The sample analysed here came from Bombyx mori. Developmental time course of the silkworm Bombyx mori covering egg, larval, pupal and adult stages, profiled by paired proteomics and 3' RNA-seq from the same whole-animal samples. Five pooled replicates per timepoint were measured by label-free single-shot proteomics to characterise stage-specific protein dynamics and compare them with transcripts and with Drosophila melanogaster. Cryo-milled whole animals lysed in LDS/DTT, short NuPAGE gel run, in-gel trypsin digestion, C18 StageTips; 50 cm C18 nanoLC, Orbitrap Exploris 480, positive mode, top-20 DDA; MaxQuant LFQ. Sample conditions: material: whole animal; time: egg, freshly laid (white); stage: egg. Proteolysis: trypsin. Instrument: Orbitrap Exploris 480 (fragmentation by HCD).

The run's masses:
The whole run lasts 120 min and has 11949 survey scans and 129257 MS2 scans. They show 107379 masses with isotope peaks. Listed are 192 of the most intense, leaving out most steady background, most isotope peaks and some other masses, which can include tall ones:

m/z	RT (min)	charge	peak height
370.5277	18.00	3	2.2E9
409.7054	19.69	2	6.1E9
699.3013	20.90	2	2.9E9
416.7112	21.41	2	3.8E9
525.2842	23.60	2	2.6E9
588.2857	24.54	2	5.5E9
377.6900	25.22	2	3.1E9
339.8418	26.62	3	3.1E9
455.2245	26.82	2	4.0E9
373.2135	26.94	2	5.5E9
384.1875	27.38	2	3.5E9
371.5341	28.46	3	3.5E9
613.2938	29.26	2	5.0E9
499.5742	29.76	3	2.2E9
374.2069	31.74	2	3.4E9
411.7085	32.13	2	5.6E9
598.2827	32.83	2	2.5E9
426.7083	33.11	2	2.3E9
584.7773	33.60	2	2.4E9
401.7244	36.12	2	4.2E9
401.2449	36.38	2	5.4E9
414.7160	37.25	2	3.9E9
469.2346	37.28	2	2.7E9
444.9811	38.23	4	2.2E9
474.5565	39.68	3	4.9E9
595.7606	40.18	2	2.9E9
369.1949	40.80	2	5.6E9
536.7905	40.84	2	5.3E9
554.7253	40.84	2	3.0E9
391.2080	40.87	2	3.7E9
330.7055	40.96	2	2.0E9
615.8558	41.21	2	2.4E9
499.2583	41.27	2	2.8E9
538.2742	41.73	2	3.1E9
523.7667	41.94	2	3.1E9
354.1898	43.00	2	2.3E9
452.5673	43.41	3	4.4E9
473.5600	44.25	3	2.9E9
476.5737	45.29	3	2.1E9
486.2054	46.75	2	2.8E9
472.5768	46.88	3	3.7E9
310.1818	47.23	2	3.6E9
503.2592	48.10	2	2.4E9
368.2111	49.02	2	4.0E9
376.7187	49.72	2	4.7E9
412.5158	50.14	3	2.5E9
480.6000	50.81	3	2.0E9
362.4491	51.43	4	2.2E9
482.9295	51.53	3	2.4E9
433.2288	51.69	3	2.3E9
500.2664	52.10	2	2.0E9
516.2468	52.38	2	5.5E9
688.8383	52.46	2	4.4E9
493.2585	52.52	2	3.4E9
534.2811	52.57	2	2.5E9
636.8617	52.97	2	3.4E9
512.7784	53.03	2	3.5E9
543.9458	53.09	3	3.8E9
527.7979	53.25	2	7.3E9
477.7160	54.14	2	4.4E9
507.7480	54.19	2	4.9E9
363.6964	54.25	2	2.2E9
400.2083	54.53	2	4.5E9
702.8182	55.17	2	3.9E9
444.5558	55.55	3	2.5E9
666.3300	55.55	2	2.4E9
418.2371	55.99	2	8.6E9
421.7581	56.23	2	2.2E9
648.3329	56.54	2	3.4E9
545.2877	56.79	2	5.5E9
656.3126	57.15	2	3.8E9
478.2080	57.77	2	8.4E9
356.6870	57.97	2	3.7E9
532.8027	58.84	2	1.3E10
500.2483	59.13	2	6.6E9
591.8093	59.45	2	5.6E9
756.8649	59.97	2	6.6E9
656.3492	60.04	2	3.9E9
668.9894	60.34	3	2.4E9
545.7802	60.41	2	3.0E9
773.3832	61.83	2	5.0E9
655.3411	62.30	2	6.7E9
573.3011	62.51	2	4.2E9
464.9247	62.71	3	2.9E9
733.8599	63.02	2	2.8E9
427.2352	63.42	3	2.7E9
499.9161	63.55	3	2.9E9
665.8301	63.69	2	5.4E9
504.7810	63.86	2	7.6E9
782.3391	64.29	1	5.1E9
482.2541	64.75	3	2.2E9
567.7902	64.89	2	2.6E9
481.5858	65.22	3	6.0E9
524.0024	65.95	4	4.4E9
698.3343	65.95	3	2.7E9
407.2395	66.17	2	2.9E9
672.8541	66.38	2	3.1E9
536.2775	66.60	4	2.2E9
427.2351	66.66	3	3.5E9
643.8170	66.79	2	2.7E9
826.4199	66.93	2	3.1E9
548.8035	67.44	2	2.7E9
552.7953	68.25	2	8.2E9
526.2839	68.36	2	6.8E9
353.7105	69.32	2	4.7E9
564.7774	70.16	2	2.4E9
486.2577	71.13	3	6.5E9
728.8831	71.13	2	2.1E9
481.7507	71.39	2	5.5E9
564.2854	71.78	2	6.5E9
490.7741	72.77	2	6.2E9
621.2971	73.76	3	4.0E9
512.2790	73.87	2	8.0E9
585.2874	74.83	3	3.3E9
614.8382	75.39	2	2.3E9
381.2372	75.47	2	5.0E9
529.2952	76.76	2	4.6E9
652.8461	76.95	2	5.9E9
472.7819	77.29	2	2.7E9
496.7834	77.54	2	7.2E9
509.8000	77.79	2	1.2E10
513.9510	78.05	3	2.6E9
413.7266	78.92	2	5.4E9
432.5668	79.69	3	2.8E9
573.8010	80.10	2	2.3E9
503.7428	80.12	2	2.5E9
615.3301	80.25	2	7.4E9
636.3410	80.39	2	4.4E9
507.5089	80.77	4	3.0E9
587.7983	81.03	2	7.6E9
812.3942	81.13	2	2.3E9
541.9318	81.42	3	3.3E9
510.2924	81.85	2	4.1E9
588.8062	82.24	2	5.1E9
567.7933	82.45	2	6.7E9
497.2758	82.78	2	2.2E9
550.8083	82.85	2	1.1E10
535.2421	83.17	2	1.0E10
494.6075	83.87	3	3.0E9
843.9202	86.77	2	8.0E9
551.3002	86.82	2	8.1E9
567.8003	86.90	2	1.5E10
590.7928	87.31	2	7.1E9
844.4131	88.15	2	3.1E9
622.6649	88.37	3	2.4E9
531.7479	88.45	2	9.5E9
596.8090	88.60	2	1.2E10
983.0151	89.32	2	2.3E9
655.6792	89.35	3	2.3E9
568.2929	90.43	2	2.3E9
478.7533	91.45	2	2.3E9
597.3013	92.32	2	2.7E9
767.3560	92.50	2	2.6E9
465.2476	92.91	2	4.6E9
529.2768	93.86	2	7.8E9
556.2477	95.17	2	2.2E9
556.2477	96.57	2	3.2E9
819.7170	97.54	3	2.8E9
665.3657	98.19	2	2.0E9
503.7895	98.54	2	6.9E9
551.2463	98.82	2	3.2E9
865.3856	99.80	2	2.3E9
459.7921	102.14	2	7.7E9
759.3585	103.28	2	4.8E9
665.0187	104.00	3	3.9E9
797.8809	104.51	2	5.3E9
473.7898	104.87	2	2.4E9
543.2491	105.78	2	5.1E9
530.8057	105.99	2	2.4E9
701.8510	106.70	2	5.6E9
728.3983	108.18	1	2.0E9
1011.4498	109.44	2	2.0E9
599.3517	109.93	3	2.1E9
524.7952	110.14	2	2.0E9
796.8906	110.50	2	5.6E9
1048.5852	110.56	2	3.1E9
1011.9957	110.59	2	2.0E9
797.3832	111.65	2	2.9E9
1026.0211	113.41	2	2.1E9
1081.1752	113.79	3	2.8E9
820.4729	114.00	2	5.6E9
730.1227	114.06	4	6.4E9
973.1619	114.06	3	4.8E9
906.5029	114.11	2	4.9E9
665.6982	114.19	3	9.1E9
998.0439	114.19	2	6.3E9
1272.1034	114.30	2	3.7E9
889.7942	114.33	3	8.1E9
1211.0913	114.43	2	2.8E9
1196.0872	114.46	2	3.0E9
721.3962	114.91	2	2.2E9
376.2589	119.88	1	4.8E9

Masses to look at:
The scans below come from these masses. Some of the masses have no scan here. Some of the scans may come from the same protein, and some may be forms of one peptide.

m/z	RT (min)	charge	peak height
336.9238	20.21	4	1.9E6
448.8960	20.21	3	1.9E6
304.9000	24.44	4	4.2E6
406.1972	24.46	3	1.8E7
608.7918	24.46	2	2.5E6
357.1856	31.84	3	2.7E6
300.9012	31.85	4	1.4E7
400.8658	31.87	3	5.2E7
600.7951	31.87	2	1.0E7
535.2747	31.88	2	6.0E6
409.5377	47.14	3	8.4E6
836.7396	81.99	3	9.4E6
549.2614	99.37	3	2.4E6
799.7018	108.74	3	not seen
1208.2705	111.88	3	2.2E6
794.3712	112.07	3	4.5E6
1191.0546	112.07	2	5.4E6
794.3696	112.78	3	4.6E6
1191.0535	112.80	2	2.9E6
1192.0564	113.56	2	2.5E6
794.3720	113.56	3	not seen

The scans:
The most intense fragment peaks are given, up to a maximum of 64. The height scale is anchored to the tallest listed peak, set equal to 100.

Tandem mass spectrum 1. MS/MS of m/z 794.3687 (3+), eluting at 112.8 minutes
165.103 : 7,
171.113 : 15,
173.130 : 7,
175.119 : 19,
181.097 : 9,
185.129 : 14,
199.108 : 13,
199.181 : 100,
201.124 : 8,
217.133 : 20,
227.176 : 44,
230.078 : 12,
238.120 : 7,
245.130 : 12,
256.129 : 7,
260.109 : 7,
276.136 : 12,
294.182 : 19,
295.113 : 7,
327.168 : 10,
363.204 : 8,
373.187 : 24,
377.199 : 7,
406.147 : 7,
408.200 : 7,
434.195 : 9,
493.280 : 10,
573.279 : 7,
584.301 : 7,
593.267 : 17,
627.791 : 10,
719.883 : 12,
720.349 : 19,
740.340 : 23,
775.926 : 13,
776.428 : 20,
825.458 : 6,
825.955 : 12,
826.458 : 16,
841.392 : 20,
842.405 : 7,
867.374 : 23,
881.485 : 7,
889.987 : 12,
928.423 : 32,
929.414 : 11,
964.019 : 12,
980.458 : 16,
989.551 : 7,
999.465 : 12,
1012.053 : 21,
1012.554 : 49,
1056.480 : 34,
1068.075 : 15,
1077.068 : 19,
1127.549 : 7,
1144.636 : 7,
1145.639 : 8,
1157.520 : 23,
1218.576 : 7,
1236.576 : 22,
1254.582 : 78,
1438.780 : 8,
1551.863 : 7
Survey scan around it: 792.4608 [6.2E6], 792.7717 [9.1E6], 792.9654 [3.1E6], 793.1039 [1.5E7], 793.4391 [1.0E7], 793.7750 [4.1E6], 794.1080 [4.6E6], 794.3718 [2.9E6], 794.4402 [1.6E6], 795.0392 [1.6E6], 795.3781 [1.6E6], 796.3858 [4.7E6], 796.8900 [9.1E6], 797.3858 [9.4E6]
Proposed sequence: LAMQEFM[Oxidation]IFPTGASTFSEAMR
Posterior probability: 98%
Next best: n/a
Fragment assignments: 175.119 -> y1+, 377.199 -> y3+, 593.267 -> y5+, 740.340 -> y6+, 841.392 -> y7+, 928.423 -> y8+, 999.465 -> y9+, 1056.480 -> y10+, 1157.520 -> y11+, 1254.582 -> y12+, 627.791 -> y12++, 185.129 -> b2+, 573.279 -> b5+, 720.349 -> b6+, 867.374 -> b7+, 980.458 -> b8+, 1127.549 -> b9+, 1236.576 -> y12-H2O+, 238.120 -> PTG-H2O internal, 256.129 -> PTG internal, 327.168 -> PTGA internal

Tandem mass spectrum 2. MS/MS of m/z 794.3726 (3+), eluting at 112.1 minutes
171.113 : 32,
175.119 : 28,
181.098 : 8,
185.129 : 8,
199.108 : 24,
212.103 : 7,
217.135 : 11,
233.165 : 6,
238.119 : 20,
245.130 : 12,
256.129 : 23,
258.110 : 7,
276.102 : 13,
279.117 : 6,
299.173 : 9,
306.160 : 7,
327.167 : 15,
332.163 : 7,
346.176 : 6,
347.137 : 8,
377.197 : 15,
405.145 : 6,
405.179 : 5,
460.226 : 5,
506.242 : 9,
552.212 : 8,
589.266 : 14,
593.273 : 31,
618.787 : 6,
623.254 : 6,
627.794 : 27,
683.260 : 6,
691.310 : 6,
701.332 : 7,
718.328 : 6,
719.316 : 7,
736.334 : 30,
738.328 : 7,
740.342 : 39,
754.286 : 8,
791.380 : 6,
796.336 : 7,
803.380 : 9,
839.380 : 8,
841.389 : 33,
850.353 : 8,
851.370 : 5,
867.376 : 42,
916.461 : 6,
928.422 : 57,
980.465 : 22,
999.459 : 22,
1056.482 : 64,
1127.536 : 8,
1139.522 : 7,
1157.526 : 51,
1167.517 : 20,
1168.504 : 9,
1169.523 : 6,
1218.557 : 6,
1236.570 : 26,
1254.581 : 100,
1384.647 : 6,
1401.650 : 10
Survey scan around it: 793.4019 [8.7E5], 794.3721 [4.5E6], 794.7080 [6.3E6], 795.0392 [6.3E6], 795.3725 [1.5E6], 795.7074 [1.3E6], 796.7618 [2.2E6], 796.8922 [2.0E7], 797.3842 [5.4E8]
Same precursor as scan 1. A modification may sit on another residue here, which would move the fragments between the two sites. Recurring here: scan 1's y6+, y7+, y8+, y9+, y10+, y11+, y12+ and y12++.
Proposed sequence: LAM[Oxidation]QEFMIFPTGASTFSEAMR
Posterior probability: 99%
Next best: n/a
Fragment assignments: 175.119 -> y1+, 306.160 -> y2+, 377.197 -> y3+, 506.242 -> y4+, 593.273 -> y5+, 740.342 -> y6+, 841.389 -> y7+, 928.422 -> y8+, 999.459 -> y9+, 1056.482 -> y10+, 1157.526 -> y11+, 1254.581 -> y12+, 627.794 -> y12++, 1401.650 -> y13+, 701.332 -> y13++, 185.129 -> b2+, 332.163 -> b3+, 460.226 -> b4+, 589.266 -> b5+, 736.334 -> b6+, 867.376 -> b7+, 980.465 -> b8+, 1127.536 -> b9+, 1139.522 -> y11-H2O+, 1236.570 -> y12-H2O+, 618.787 -> y12-H2O++, 718.328 -> b6-H2O+, 719.316 -> b6-NH3+, 803.380 -> b7-CH4SO+, 850.353 -> b7-NH3+, 916.461 -> b8-CH4SO+, 839.380 -> a7+, 171.113 -> PT-CO internal, 181.098 -> PT-H2O internal, 199.108 -> PT internal, 238.119 -> PTG-H2O internal, 245.130 -> MI internal, 256.129 -> PTG internal, 258.110 -> QE internal, 276.102 -> M[Oxidation]Q internal, 279.117 -> FM internal, 327.167 -> PTGA internal, 346.176 -> FPT internal, 347.137 -> AM[Oxidation]Q internal, 405.145 -> M[Oxidation]QE internal, 405.179 -> QEF internal, 552.212 -> M[Oxidation]QEF internal

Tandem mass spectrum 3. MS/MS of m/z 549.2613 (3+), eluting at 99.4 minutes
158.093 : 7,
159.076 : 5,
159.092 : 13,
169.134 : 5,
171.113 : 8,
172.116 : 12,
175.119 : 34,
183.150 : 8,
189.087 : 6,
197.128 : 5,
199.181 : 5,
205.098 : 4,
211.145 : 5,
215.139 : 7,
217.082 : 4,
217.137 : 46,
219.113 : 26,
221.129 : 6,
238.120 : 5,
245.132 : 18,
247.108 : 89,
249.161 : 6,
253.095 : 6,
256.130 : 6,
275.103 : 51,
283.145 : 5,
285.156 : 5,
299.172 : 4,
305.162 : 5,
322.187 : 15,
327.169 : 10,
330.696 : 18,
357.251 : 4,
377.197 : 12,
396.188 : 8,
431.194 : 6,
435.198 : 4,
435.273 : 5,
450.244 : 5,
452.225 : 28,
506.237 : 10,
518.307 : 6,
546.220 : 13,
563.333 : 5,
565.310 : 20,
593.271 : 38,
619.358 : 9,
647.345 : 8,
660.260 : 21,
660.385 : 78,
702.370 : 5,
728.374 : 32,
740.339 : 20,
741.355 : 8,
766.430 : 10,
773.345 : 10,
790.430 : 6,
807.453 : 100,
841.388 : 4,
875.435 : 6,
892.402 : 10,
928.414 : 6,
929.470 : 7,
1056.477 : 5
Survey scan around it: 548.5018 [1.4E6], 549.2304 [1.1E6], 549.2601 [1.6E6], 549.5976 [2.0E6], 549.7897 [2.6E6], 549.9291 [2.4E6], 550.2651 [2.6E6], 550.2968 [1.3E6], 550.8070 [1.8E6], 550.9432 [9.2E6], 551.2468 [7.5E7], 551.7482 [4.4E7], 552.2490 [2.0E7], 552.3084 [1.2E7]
Relative to scan 1, this peptide measures about 735.32 Da lighter. Recurring here: that scan's y1+, y3+, y5+, y6+, y7+, y8+ and y10+. Shifted by that mass: that scan's b8+ to 245.132 (b2+ here).
Proposed sequence: MIFPTGASTFSEAMR
Posterior probability: 99%
Next best: n/a
Fragment assignments: 175.119 -> y1+, 377.197 -> y3+, 506.237 -> y4+, 593.271 -> y5+, 740.339 -> y6+, 841.388 -> y7+, 928.414 -> y8+, 1056.477 -> y10+, 245.132 -> b2+, 158.093 -> y1-NH3+, 217.137 -> a2+, 238.120 -> PTG-H2O internal, 256.130 -> PTG internal, 327.169 -> PTGA internal

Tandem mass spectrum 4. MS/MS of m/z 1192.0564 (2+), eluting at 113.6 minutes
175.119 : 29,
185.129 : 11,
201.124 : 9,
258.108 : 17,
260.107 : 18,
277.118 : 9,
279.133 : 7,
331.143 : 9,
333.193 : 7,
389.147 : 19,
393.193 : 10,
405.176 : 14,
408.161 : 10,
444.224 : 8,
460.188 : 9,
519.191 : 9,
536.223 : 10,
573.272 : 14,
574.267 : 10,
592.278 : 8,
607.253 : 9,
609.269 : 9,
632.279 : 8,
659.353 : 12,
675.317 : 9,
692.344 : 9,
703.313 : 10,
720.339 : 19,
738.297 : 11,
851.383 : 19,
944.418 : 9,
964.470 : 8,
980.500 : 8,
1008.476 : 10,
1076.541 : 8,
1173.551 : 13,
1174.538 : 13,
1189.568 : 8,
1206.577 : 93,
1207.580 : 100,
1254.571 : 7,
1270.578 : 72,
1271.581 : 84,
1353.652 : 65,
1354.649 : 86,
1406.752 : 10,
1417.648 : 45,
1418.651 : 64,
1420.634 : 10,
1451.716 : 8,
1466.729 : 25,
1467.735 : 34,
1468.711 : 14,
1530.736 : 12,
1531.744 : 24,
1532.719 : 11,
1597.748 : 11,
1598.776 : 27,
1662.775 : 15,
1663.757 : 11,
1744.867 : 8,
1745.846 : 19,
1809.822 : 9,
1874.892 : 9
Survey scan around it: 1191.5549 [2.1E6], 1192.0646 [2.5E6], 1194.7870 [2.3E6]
Proposed sequence: LAMQEFMIFPTGASTFSEAM[Oxidation]R isolated at M+2
Posterior probability: 99%
Next best: n/a
Fragment assignments: 175.119 -> y1+, 393.193 -> y3+, 609.269 -> y5+, 944.418 -> y8+, 1270.578 -> y12+, 1417.648 -> y13+, 1530.736 -> y14+, 185.129 -> b2+, 573.272 -> b5+, 720.339 -> b6+, 851.383 -> b7+, 964.470 -> b8+, 1008.476 -> y10-CH4SO+, 1206.577 -> y12-CH4SO+, 1353.652 -> y13-CH4SO+, 1466.729 -> y14-CH4SO+, 703.313 -> b6-NH3+, 692.344 -> a6+, 331.143 -> AMQ internal, 389.147 -> MQE internal, 405.176 -> QEF internal, 408.161 -> EFM internal, 460.188 -> AMQE internal, 536.223 -> MQEF internal, 1207.580 -> y12-CH4SO+ isotope, 1271.581 -> y12+ isotope, 1354.649 -> y13-CH4SO+ isotope, 1418.651 -> y13+ isotope, 1467.735 -> y14-CH4SO+ isotope, 1531.744 -> y14+ isotope

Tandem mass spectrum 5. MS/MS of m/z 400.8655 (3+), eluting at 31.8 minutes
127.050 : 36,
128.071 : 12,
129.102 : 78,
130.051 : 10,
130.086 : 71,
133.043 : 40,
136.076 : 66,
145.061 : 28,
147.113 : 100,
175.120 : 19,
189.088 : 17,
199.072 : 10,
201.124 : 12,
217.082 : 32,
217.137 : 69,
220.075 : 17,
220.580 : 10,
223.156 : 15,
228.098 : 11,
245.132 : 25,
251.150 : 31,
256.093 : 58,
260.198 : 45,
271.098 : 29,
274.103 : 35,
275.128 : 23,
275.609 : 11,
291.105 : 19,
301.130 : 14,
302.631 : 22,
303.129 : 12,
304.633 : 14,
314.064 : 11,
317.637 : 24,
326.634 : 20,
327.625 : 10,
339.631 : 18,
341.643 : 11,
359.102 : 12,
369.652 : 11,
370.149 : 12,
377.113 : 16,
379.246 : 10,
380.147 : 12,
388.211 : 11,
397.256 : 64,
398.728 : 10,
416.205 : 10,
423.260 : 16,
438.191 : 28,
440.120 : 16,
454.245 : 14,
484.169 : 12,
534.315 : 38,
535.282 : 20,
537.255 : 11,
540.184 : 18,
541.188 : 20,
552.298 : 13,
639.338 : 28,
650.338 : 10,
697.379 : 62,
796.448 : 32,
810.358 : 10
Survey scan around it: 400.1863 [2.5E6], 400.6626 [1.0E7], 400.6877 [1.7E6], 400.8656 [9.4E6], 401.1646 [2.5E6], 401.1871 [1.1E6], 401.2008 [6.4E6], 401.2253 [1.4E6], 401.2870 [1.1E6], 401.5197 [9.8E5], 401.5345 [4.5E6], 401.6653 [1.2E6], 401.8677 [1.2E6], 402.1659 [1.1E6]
Proposed sequence: MGSEVYHHLK
Posterior probability: 99%
Next best: n/a
Fragment assignments: 147.113 -> y1+, 260.198 -> y2+, 397.256 -> y3+, 534.315 -> y4+, 697.379 -> y5+, 796.448 -> y6+, 398.728 -> y6++, 129.102 -> y1-H2O+, 130.086 -> y1-NH3+, 379.246 -> y3-H2O+, 454.245 -> y7-H2O++, 256.093 -> GSE-H2O internal, 274.103 -> GSE internal, 388.211 -> HHL internal, 438.191 -> YHH internal, 537.255 -> VYHH internal, 136.076 -> imm. Y

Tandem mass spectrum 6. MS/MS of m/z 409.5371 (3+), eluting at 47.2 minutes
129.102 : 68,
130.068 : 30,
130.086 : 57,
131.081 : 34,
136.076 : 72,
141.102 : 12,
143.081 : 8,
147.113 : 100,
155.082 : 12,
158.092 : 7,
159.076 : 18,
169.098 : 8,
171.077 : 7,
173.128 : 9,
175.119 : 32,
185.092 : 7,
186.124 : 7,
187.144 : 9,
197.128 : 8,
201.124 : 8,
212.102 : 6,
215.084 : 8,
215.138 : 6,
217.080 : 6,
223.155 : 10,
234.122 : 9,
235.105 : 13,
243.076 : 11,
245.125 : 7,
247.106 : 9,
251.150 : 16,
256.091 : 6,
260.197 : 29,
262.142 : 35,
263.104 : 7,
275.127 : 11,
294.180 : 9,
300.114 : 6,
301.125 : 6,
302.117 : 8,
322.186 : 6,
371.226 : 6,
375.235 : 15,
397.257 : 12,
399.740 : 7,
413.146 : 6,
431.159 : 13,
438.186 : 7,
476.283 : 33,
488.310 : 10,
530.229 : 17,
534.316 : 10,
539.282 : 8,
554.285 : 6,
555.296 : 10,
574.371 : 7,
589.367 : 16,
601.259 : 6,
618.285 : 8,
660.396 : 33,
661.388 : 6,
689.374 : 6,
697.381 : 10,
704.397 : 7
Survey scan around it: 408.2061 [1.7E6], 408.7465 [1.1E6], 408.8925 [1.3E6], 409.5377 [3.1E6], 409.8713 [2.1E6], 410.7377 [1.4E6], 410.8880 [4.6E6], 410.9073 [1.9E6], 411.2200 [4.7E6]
Relative to scan 5, this peptide measures about 26.01 Da heavier. Shared peaks include that scan's y1+, y2+, y3+, y4+ and y5+.
Proposed sequence: [Delta:H(2)C(2)]-MGSEVYHHLK
Posterior probability: 90%
Next best: n/a
Fragment assignments: 147.113 -> y1+, 260.197 -> y2+, 397.257 -> y3+, 534.316 -> y4+, 697.381 -> y5+, 215.084 -> b2+, 302.117 -> b3+, 431.159 -> b4+, 530.229 -> b5+, 129.102 -> y1-H2O+, 130.086 -> y1-NH3+, 413.146 -> b4-H2O+, 130.068 -> a1+, 438.186 -> YHH internal, 136.076 -> imm. Y

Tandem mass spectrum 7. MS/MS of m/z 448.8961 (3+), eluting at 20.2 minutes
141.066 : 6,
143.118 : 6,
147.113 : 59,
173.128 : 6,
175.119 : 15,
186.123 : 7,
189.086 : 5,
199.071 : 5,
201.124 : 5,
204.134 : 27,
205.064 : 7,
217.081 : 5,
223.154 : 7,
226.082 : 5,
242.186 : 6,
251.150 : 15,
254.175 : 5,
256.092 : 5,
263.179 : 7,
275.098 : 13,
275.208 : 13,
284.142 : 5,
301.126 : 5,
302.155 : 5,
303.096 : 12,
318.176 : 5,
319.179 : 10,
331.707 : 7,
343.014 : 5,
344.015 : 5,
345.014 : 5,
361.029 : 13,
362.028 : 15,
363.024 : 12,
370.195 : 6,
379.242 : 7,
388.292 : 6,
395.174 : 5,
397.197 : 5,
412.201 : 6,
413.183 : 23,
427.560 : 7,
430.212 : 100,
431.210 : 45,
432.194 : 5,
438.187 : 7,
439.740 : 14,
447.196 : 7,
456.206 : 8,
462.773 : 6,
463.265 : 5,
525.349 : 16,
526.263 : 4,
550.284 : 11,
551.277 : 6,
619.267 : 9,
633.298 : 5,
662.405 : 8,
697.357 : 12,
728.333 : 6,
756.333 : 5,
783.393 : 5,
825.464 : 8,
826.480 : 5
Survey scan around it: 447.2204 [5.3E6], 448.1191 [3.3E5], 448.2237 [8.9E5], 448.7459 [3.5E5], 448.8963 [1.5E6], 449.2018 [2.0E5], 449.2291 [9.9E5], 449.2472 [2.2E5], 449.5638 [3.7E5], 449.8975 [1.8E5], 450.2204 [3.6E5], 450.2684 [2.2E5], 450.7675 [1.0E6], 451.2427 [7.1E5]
Proposed sequence: M[Oxidation]GSEVYHHLKK
Posterior probability: 99%
Next best: n/a
Fragment assignments: 147.113 -> y1+, 275.208 -> y2+, 388.292 -> y3+, 525.349 -> y4+, 263.179 -> y4++, 662.405 -> y5+, 331.707 -> y5++, 825.464 -> y6+, 462.773 -> y7++, 205.064 -> b2+, 141.066 -> b2-CH4SO+, 456.206 -> b5-CH4SO+, 619.267 -> b6-CH4SO+, 756.333 -> b7-CH4SO+, 427.560 -> precursor-CH4SO+++

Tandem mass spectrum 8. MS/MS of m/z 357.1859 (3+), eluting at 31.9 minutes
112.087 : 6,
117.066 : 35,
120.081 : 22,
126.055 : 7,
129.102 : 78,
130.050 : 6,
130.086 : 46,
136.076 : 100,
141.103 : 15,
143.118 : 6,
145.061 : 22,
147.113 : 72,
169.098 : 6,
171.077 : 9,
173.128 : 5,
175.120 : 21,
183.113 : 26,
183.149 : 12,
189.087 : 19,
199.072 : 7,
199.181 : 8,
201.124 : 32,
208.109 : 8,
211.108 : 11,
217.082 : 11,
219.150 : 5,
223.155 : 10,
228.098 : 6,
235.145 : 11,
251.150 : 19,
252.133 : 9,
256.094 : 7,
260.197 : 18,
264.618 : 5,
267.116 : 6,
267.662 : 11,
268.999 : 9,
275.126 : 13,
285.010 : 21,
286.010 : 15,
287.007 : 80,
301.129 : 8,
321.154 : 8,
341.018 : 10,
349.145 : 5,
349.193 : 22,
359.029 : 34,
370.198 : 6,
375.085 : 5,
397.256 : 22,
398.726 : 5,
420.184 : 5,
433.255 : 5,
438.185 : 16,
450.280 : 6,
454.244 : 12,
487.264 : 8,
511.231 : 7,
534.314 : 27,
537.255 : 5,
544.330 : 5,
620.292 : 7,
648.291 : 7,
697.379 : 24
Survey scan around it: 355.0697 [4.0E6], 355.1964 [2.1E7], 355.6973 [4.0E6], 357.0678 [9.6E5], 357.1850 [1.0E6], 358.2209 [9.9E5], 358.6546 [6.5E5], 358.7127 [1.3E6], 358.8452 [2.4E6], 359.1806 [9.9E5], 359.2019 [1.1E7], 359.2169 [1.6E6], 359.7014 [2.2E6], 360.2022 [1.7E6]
Relative to scan 5, the neutral mass is about 131.04 Da lighter. The two peak together, so the shorter may have broken off the longer in the ion source. The peaks in common include that scan's y1+, y2+, y3+, y4+, y5+ and y6++.
Proposed sequence: GSEVYHHLK
Posterior probability: 99%
Next best: n/a
Fragment assignments: 147.113 -> y1+, 260.197 -> y2+, 397.256 -> y3+, 534.314 -> y4+, 267.662 -> y4++, 697.379 -> y5+, 349.193 -> y5++, 398.726 -> y6++, 145.061 -> b2+, 129.102 -> y1-H2O+, 130.086 -> y1-NH3+, 454.244 -> y7-H2O++, 256.094 -> b3-H2O+, 117.066 -> a2+, 537.255 -> VYHH internal, 136.076 -> imm. Y

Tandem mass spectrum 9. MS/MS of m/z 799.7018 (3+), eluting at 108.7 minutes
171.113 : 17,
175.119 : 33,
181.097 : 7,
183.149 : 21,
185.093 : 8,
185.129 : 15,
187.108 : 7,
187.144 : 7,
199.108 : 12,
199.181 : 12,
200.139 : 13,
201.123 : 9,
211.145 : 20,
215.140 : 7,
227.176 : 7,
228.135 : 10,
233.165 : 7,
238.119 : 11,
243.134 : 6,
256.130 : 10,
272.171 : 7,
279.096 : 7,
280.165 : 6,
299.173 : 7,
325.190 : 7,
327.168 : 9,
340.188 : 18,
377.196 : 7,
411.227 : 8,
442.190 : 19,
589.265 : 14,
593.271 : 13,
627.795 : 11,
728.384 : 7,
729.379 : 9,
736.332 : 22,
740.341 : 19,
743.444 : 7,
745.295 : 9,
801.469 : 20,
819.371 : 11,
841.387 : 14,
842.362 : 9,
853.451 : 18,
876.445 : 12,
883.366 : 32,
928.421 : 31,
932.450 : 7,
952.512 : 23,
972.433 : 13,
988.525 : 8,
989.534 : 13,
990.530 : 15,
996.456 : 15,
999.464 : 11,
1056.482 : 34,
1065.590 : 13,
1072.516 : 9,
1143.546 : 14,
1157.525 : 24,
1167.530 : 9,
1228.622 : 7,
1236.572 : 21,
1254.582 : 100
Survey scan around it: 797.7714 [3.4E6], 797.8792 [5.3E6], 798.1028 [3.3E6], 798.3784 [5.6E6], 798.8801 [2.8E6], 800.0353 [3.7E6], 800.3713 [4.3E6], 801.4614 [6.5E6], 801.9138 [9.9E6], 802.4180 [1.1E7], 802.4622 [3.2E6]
Relative to scan 2, the neutral mass is about 15.99 Da heavier. The peaks in common include scan 2's y6+, y7+, y8+, y9+, y10+, y11+, y12+ and y12++. Moved by the same mass: scan 2's b7+ to 883.366, b8+ to 996.456.
Proposed sequence: LAM[Oxidation]QEFM[Oxidation]IFPTGASTFSEAMR
Posterior probability: 99%
Next best: n/a
Fragment assignments: 175.119 -> y1+, 377.196 -> y3+, 593.271 -> y5+, 740.341 -> y6+, 841.387 -> y7+, 928.421 -> y8+, 999.464 -> y9+, 1056.482 -> y10+, 1157.525 -> y11+, 1254.582 -> y12+, 627.795 -> y12++, 185.129 -> b2+, 589.265 -> b5+, 736.332 -> b6+, 883.366 -> b7+, 996.456 -> b8+, 1236.572 -> y12-H2O+, 819.371 -> b7-CH4SO+, 932.450 -> b8-CH4SO+, 171.113 -> PT-CO internal, 181.097 -> PT-H2O internal, 199.108 -> PT internal, 238.119 -> PTG-H2O internal, 256.130 -> PTG internal, 327.168 -> PTGA internal

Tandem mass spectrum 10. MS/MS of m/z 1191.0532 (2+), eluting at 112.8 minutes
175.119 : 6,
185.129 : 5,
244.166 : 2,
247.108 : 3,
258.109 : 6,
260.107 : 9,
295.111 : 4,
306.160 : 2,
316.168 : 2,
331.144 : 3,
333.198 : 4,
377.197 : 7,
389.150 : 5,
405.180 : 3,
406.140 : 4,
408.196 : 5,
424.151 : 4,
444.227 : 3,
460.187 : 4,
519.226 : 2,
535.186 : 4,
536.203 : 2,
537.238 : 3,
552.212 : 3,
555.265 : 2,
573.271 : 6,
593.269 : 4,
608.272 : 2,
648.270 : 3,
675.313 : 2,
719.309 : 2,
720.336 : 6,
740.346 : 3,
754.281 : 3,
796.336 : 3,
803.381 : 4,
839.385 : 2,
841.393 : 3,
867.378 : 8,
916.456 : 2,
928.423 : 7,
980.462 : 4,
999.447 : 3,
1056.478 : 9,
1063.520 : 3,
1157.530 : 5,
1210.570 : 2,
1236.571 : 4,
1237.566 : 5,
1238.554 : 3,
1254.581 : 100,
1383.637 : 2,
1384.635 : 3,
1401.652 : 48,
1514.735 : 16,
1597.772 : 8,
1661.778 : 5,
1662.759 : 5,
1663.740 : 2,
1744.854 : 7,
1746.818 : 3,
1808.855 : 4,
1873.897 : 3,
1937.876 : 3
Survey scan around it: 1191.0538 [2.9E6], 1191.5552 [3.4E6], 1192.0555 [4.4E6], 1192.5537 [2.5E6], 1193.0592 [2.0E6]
The same neutral mass as scan 2, at another charge. A modification may sit on another residue here, which would move the fragments between the two sites. Recurring here: that scan's y6+, y7+, y8+, y9+, y10+, y11+, y12+ and y13+.
Proposed sequence: LAMQEFM[Oxidation]IFPTGASTFSEAMR
Posterior probability: 99%
Next best: n/a
Fragment assignments: 175.119 -> y1+, 306.160 -> y2+, 377.197 -> y3+, 593.269 -> y5+, 740.346 -> y6+, 841.393 -> y7+, 928.423 -> y8+, 999.447 -> y9+, 1056.478 -> y10+, 1157.530 -> y11+, 1254.581 -> y12+, 1401.652 -> y13+, 1514.735 -> y14+, 1661.778 -> y15+, 1808.855 -> y16+, 1937.876 -> y17+, 185.129 -> b2+, 316.168 -> b3+, 444.227 -> b4+, 573.271 -> b5+, 720.336 -> b6+, 867.378 -> b7+, 980.462 -> b8+, 1236.571 -> y12-H2O+, 1237.566 -> y12-NH3+, 1383.637 -> y13-H2O+, 1384.635 -> y13-NH3+, 1597.772 -> y15-CH4SO+, 555.265 -> b5-H2O+, 803.381 -> b7-CH4SO+, 916.456 -> b8-CH4SO+, 839.385 -> a7+, 258.109 -> QE internal, 260.107 -> MQ internal, 295.111 -> FM[Oxidation] internal, 331.144 -> AMQ internal, 389.150 -> MQE internal, 405.180 -> QEF internal, 408.196 -> FM[Oxidation]I internal, 460.187 -> AMQE internal, 537.238 -> EFM[Oxidation]I internal, 552.212 -> QEFM[Oxidation] internal

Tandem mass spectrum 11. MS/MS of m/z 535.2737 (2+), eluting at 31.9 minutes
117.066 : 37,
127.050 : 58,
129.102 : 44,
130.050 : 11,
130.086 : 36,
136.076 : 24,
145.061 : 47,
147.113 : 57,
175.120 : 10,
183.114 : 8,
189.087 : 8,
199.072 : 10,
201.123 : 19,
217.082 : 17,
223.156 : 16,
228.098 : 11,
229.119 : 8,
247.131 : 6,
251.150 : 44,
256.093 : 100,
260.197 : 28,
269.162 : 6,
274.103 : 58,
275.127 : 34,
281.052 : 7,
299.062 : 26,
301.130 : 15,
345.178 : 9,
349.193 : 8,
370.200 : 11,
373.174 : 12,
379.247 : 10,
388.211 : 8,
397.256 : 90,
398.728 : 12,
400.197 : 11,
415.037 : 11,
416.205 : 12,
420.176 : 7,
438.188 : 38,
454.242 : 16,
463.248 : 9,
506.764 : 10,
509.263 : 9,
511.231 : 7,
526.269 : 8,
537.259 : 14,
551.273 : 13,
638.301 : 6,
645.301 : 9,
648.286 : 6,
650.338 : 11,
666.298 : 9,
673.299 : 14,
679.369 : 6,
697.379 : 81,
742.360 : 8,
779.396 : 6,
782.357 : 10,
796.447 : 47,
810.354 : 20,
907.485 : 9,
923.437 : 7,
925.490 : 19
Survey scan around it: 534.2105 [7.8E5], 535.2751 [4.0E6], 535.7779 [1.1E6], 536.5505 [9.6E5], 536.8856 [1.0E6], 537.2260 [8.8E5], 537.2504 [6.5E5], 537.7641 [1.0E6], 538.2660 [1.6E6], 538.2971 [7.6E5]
Same neutral mass as scan 8, in a different charge state and at about the same time. Recurring here: scan 8's b2+, y1+, y2+, y3+, y5+, y5++ and y6++.
Proposed sequence: GSEVYHHLK
Posterior probability: 99%
Next best: n/a
Fragment assignments: 147.113 -> y1+, 260.197 -> y2+, 397.256 -> y3+, 697.379 -> y5+, 349.193 -> y5++, 796.447 -> y6+, 398.728 -> y6++, 925.490 -> y7+, 463.248 -> y7++, 506.764 -> y8++, 145.061 -> b2+, 274.103 -> b3+, 373.174 -> b4+, 673.299 -> b6+, 810.354 -> b7+, 923.437 -> b8+, 129.102 -> y1-H2O+, 130.086 -> y1-NH3+, 379.247 -> y3-H2O+, 907.485 -> y7-H2O+, 454.242 -> y7-H2O++, 127.050 -> b2-H2O+, 256.093 -> b3-H2O+, 117.066 -> a2+, 345.178 -> a4+, 645.301 -> a6+, 782.357 -> a7+, 526.269 -> precursor-H2O++, 189.087 -> SE-CO internal, 199.072 -> SE-H2O internal, 201.123 -> EV-CO internal, 217.082 -> SE internal, 223.156 -> HL-CO internal, 229.119 -> EV internal, 247.131 -> HH-CO internal, 251.150 -> HL internal, 275.127 -> HH internal, 301.130 -> YH internal, 388.211 -> HHL internal, 400.197 -> VYH internal, 438.188 -> YHH internal, 537.259 -> VYHH internal, 551.273 -> YHHL internal, 136.076 -> imm. Y

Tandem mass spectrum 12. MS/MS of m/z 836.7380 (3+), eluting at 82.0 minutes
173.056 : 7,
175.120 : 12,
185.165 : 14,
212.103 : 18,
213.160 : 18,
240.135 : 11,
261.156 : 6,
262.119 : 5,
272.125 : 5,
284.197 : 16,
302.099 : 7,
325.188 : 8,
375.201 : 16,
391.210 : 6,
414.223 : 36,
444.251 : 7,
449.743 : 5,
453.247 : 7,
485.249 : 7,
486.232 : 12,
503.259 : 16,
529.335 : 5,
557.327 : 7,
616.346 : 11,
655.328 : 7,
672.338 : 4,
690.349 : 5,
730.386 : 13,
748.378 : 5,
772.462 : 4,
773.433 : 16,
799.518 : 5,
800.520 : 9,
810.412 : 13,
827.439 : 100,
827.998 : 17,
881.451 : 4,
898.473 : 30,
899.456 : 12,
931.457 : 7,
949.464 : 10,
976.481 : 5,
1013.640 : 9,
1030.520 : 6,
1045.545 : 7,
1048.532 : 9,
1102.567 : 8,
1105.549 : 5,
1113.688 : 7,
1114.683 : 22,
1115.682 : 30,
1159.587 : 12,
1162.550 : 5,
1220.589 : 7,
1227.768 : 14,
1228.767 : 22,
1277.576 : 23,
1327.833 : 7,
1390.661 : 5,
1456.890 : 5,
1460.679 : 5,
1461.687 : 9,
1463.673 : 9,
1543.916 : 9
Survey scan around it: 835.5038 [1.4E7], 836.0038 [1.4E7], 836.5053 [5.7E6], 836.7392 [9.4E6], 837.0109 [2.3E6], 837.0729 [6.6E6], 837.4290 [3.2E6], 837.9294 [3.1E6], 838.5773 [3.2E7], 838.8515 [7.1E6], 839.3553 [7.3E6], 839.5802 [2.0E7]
Proposed sequence: EKFGLDSTAVGDEGGFAPNIQNNK
Posterior probability: 99%
Next best: n/a
Fragment assignments: 261.156 -> y2+, 375.201 -> y3+, 503.259 -> y4+, 616.346 -> y5+, 730.386 -> y6+, 827.439 -> y7+, 414.223 -> y7++, 898.473 -> y8+, 449.743 -> y8++, 1045.545 -> y9+, 1102.567 -> y10+, 1159.587 -> y11+, 1460.679 -> y14+, 690.349 -> b6+, 949.464 -> b9+, 1048.532 -> b10+, 1105.549 -> b11+, 1220.589 -> b12+, 1463.673 -> b15+, 485.249 -> y4-H2O+, 486.232 -> y4-NH3+, 810.412 -> y7-NH3+, 881.451 -> y8-NH3+, 240.135 -> b2-H2O+, 672.338 -> b6-H2O+, 931.457 -> b9-H2O+, 1030.520 -> b10-H2O+, 173.056 -> GD internal, 212.103 -> PN internal, 262.119 -> GGF internal, 272.125 -> VGD internal, 302.099 -> GDE internal, 325.188 -> PNI internal, 453.247 -> PNIQ internal

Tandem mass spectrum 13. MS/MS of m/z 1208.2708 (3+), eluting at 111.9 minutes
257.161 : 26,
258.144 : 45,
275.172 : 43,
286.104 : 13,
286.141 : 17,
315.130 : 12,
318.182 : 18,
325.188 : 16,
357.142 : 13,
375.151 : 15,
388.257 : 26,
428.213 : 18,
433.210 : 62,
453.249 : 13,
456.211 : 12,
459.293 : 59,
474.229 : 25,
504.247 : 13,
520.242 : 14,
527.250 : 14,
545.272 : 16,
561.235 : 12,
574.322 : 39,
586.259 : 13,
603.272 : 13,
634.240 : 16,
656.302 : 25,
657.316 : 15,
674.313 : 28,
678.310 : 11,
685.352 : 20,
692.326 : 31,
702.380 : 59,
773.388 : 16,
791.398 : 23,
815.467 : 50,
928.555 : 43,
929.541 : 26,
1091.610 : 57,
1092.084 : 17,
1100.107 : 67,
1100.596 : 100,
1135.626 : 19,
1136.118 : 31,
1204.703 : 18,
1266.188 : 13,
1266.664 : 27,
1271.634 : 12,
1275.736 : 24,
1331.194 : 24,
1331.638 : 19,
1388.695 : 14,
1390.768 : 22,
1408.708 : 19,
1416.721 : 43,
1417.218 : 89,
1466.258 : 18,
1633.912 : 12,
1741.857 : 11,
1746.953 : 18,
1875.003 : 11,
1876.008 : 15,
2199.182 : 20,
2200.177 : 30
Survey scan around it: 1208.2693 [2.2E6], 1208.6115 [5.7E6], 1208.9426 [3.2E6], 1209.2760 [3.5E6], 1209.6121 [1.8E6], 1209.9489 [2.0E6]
Proposed sequence: FGLDSTAVGDEGGFAPNIQNNKDALYLIQDAIQK
Posterior probability: 99%
Next best: n/a
Fragment assignments: 275.172 -> y2+, 388.257 -> y3+, 459.293 -> y4+, 574.322 -> y5+, 702.380 -> y6+, 815.467 -> y7+, 928.555 -> y8+, 1091.610 -> y9+, 1204.703 -> y10+, 1275.736 -> y11+, 1390.768 -> y12+, 1746.953 -> y15+, 1875.003 -> y16+, 2199.182 -> y19+, 1100.107 -> y19++, 1135.626 -> y20++, 1266.188 -> y23++, 1416.721 -> y26++, 1466.258 -> y27++, 318.182 -> b3+, 433.210 -> b4+, 520.242 -> b5+, 692.326 -> b7+, 791.398 -> b8+, 257.161 -> y2-H2O+, 258.144 -> y2-NH3+, 685.352 -> y6-NH3+, 603.272 -> b6-H2O+, 674.313 -> b7-H2O+, 773.388 -> b8-H2O+, 286.141 -> GLD internal, 315.130 -> QDA internal, 325.188 -> PNI internal, 375.151 -> DSTA internal, 428.213 -> IQDA internal, 453.249 -> PNIQ internal, 1136.118 -> y20++ isotope, 1417.218 -> y26++ isotope, 1876.008 -> y16+ isotope, 2200.177 -> y19+ isotope

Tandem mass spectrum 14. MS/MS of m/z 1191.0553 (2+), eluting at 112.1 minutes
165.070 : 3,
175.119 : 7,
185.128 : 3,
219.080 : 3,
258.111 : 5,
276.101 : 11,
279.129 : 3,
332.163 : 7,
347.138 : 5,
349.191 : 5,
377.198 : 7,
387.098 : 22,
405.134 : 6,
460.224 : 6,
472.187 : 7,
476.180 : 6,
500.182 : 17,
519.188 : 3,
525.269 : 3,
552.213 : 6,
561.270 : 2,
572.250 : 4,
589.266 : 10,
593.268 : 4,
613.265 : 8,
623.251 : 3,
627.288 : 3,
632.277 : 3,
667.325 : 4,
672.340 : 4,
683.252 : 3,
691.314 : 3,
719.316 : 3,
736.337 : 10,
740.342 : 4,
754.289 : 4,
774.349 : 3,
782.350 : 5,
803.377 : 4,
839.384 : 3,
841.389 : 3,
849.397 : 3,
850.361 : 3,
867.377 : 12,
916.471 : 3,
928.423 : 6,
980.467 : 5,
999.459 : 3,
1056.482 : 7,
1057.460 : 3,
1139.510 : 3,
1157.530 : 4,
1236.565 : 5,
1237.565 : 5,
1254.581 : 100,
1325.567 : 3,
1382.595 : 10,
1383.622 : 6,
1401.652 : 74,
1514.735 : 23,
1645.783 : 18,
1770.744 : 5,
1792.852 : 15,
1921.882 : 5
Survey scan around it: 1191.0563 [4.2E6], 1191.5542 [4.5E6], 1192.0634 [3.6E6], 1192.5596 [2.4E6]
Same neutral mass as scan 2, at another charge and at about the same time. The peaks in common include scan 2's y6+, y7+, y8+, y9+, y10+, y11+, y12+ and y13+.
Proposed sequence: LAM[Oxidation]QEFMIFPTGASTFSEAMR
Posterior probability: 99%
Next best: n/a
Fragment assignments: 175.119 -> y1+, 377.198 -> y3+, 593.268 -> y5+, 740.342 -> y6+, 841.389 -> y7+, 928.423 -> y8+, 999.459 -> y9+, 1056.482 -> y10+, 1157.530 -> y11+, 1254.581 -> y12+, 1401.652 -> y13+, 1514.735 -> y14+, 1645.783 -> y15+, 1792.852 -> y16+, 1921.882 -> y17+, 185.128 -> b2+, 332.163 -> b3+, 460.224 -> b4+, 589.266 -> b5+, 736.337 -> b6+, 867.377 -> b7+, 980.467 -> b8+, 1139.510 -> y11-H2O+, 1236.565 -> y12-H2O+, 1237.565 -> y12-NH3+, 525.269 -> b5-CH4SO+, 672.340 -> b6-CH4SO+, 719.316 -> b6-NH3+, 803.377 -> b7-CH4SO+, 561.270 -> a5+, 839.384 -> a7+, 219.080 -> AM[Oxidation] internal, 258.111 -> QE internal, 276.101 -> M[Oxidation]Q internal, 347.138 -> AM[Oxidation]Q internal, 476.180 -> AM[Oxidation]QE internal, 552.213 -> M[Oxidation]QEF internal

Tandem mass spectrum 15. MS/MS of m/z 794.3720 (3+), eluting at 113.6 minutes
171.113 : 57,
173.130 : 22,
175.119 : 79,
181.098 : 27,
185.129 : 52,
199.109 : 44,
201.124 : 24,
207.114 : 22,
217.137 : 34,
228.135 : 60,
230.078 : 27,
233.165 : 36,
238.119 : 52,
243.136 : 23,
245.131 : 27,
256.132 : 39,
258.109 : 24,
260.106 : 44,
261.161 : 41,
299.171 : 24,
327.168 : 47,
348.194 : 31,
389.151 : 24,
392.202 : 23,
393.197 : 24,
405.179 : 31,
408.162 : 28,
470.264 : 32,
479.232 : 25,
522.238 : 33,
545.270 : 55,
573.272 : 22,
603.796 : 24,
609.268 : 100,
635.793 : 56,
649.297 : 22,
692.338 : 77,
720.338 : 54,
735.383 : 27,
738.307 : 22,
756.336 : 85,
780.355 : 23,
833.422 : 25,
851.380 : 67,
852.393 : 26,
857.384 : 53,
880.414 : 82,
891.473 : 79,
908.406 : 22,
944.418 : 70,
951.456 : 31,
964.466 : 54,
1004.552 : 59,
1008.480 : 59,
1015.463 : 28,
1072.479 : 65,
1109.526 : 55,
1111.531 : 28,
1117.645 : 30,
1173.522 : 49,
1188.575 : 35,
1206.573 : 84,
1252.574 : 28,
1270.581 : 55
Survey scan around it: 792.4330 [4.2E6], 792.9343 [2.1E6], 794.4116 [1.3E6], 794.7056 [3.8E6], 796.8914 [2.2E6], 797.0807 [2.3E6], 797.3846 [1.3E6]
The same neutral mass as scan 10, at another charge. A modification may sit on another residue here, which would move the fragments between the two sites. Shared peaks include scan 10's b2+, b5+, b6+ and y1+.
Proposed sequence: LAMQEFMIFPTGASTFSEAM[Oxidation]R
Posterior probability: 99%
Next best: n/a
Fragment assignments: 175.119 -> y1+, 393.197 -> y3+, 522.238 -> y4+, 609.268 -> y5+, 756.336 -> y6+, 857.384 -> y7+, 944.418 -> y8+, 1015.463 -> y9+, 1072.479 -> y10+, 1173.522 -> y11+, 1270.581 -> y12+, 635.793 -> y12++, 185.129 -> b2+, 573.272 -> b5+, 720.338 -> b6+, 851.380 -> b7+, 964.466 -> b8+, 1111.531 -> b9+, 545.270 -> y5-CH4SO+, 692.338 -> y6-CH4SO+, 880.414 -> y8-CH4SO+, 951.456 -> y9-CH4SO+, 1008.480 -> y10-CH4SO+, 1109.526 -> y11-CH4SO+, 1206.573 -> y12-CH4SO+, 1252.574 -> y12-H2O+, 603.796 -> y12-CH4SO++, 238.119 -> PTG-H2O internal, 256.132 -> PTG internal, 327.168 -> PTGA internal, 389.151 -> MQE internal, 392.202 -> FMI internal, 405.179 -> QEF internal, 408.162 -> EFM internal

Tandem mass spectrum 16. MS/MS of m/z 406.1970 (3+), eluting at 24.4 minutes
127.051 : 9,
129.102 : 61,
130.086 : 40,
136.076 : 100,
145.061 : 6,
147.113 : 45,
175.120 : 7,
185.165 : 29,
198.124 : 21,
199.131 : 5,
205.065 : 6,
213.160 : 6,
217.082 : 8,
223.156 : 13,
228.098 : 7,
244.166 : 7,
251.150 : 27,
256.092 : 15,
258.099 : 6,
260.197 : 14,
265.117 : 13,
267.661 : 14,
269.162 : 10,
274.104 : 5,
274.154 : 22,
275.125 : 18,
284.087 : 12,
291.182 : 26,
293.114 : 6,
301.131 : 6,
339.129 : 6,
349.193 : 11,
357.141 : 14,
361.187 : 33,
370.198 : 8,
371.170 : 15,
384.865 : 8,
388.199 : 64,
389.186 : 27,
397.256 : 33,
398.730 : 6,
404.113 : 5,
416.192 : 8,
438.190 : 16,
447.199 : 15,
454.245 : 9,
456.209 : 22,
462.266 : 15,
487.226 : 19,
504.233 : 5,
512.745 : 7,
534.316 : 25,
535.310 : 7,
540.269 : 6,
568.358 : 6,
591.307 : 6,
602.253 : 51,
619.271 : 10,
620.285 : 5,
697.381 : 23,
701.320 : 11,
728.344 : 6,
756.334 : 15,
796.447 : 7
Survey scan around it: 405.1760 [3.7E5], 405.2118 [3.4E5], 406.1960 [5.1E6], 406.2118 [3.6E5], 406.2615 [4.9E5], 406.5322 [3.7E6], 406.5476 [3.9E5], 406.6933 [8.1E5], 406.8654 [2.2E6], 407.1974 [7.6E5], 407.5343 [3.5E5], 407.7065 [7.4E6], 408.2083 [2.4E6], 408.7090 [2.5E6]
Relative to scan 5, this peptide measures about 15.99 Da heavier. Shared peaks include that scan's y1+, y2+, y3+, y4+, y5+, y6+ and y6++.
Proposed sequence: M[Oxidation]GSEVYHHLK
Posterior probability: 99%
Next best: n/a
Fragment assignments: 147.113 -> y1+, 260.197 -> y2+, 397.256 -> y3+, 199.131 -> y3++, 534.316 -> y4+, 267.661 -> y4++, 697.381 -> y5+, 349.193 -> y5++, 796.447 -> y6+, 398.730 -> y6++, 205.065 -> b2+, 129.102 -> y1-H2O+, 130.086 -> y1-NH3+, 454.245 -> y7-H2O++, 228.098 -> b3-CH4SO+, 357.141 -> b4-CH4SO+, 456.209 -> b5-CH4SO+, 619.271 -> b6-CH4SO+, 756.334 -> b7-CH4SO+, 384.865 -> precursor-CH4SO+++, 256.092 -> GSE-H2O internal, 274.104 -> GSE internal, 438.190 -> YHH internal, 136.076 -> imm. Y

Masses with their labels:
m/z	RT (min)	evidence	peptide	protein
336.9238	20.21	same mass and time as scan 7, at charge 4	M[Oxidation]GSEVYHHLKK	Enolase (A1YQ87)
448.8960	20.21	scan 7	M[Oxidation]GSEVYHHLKK	Enolase (A1YQ87)
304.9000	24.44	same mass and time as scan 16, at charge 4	M[Oxidation]GSEVYHHLK	Enolase (A1YQ87)
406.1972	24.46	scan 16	M[Oxidation]GSEVYHHLK	Enolase (A1YQ87)
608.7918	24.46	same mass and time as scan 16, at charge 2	M[Oxidation]GSEVYHHLK	Enolase (A1YQ87)
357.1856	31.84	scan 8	GSEVYHHLK	Enolase (A1YQ87)
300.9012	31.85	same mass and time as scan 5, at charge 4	MGSEVYHHLK	Enolase (A1YQ87)
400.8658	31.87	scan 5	MGSEVYHHLK	Enolase (A1YQ87)
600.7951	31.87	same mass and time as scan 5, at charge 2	MGSEVYHHLK	Enolase (A1YQ87)
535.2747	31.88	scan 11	GSEVYHHLK	Enolase (A1YQ87)
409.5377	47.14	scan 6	[Delta:H(2)C(2)]-MGSEVYHHLK	Enolase (A1YQ87)
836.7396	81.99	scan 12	EKFGLDSTAVGDEGGFAPNIQNNK	Enolase (A1YQ87)
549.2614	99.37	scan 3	MIFPTGASTFSEAMR	Enolase (A1YQ87)
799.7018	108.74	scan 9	LAM[Oxidation]QEFM[Oxidation]IFPTGASTFSEAMR	Enolase (A1YQ87)
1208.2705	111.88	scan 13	FGLDSTAVGDEGGFAPNIQNNKDALYLIQDAIQK	Enolase (A1YQ87)
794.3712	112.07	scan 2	LAM[Oxidation]QEFMIFPTGASTFSEAMR	Enolase (A1YQ87)
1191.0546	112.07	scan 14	LAM[Oxidation]QEFMIFPTGASTFSEAMR	Enolase (A1YQ87)
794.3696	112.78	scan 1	LAMQEFM[Oxidation]IFPTGASTFSEAMR	Enolase (A1YQ87)
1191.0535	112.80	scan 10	LAMQEFM[Oxidation]IFPTGASTFSEAMR	Enolase (A1YQ87)
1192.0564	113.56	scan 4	LAMQEFMIFPTGASTFSEAM[Oxidation]R isolated at M+2	Enolase (A1YQ87)
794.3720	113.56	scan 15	LAMQEFMIFPTGASTFSEAM[Oxidation]R	Enolase (A1YQ87)

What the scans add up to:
- Scans 1, 2, 3, 4, 5, 6, 7, 8, 9, 10, 11, 12, 13, 14, 15 and 16: 7 peptides of Enolase (100037426, A1YQ87). These scans cover residues 163-194 and 198-233 of its 433 residues.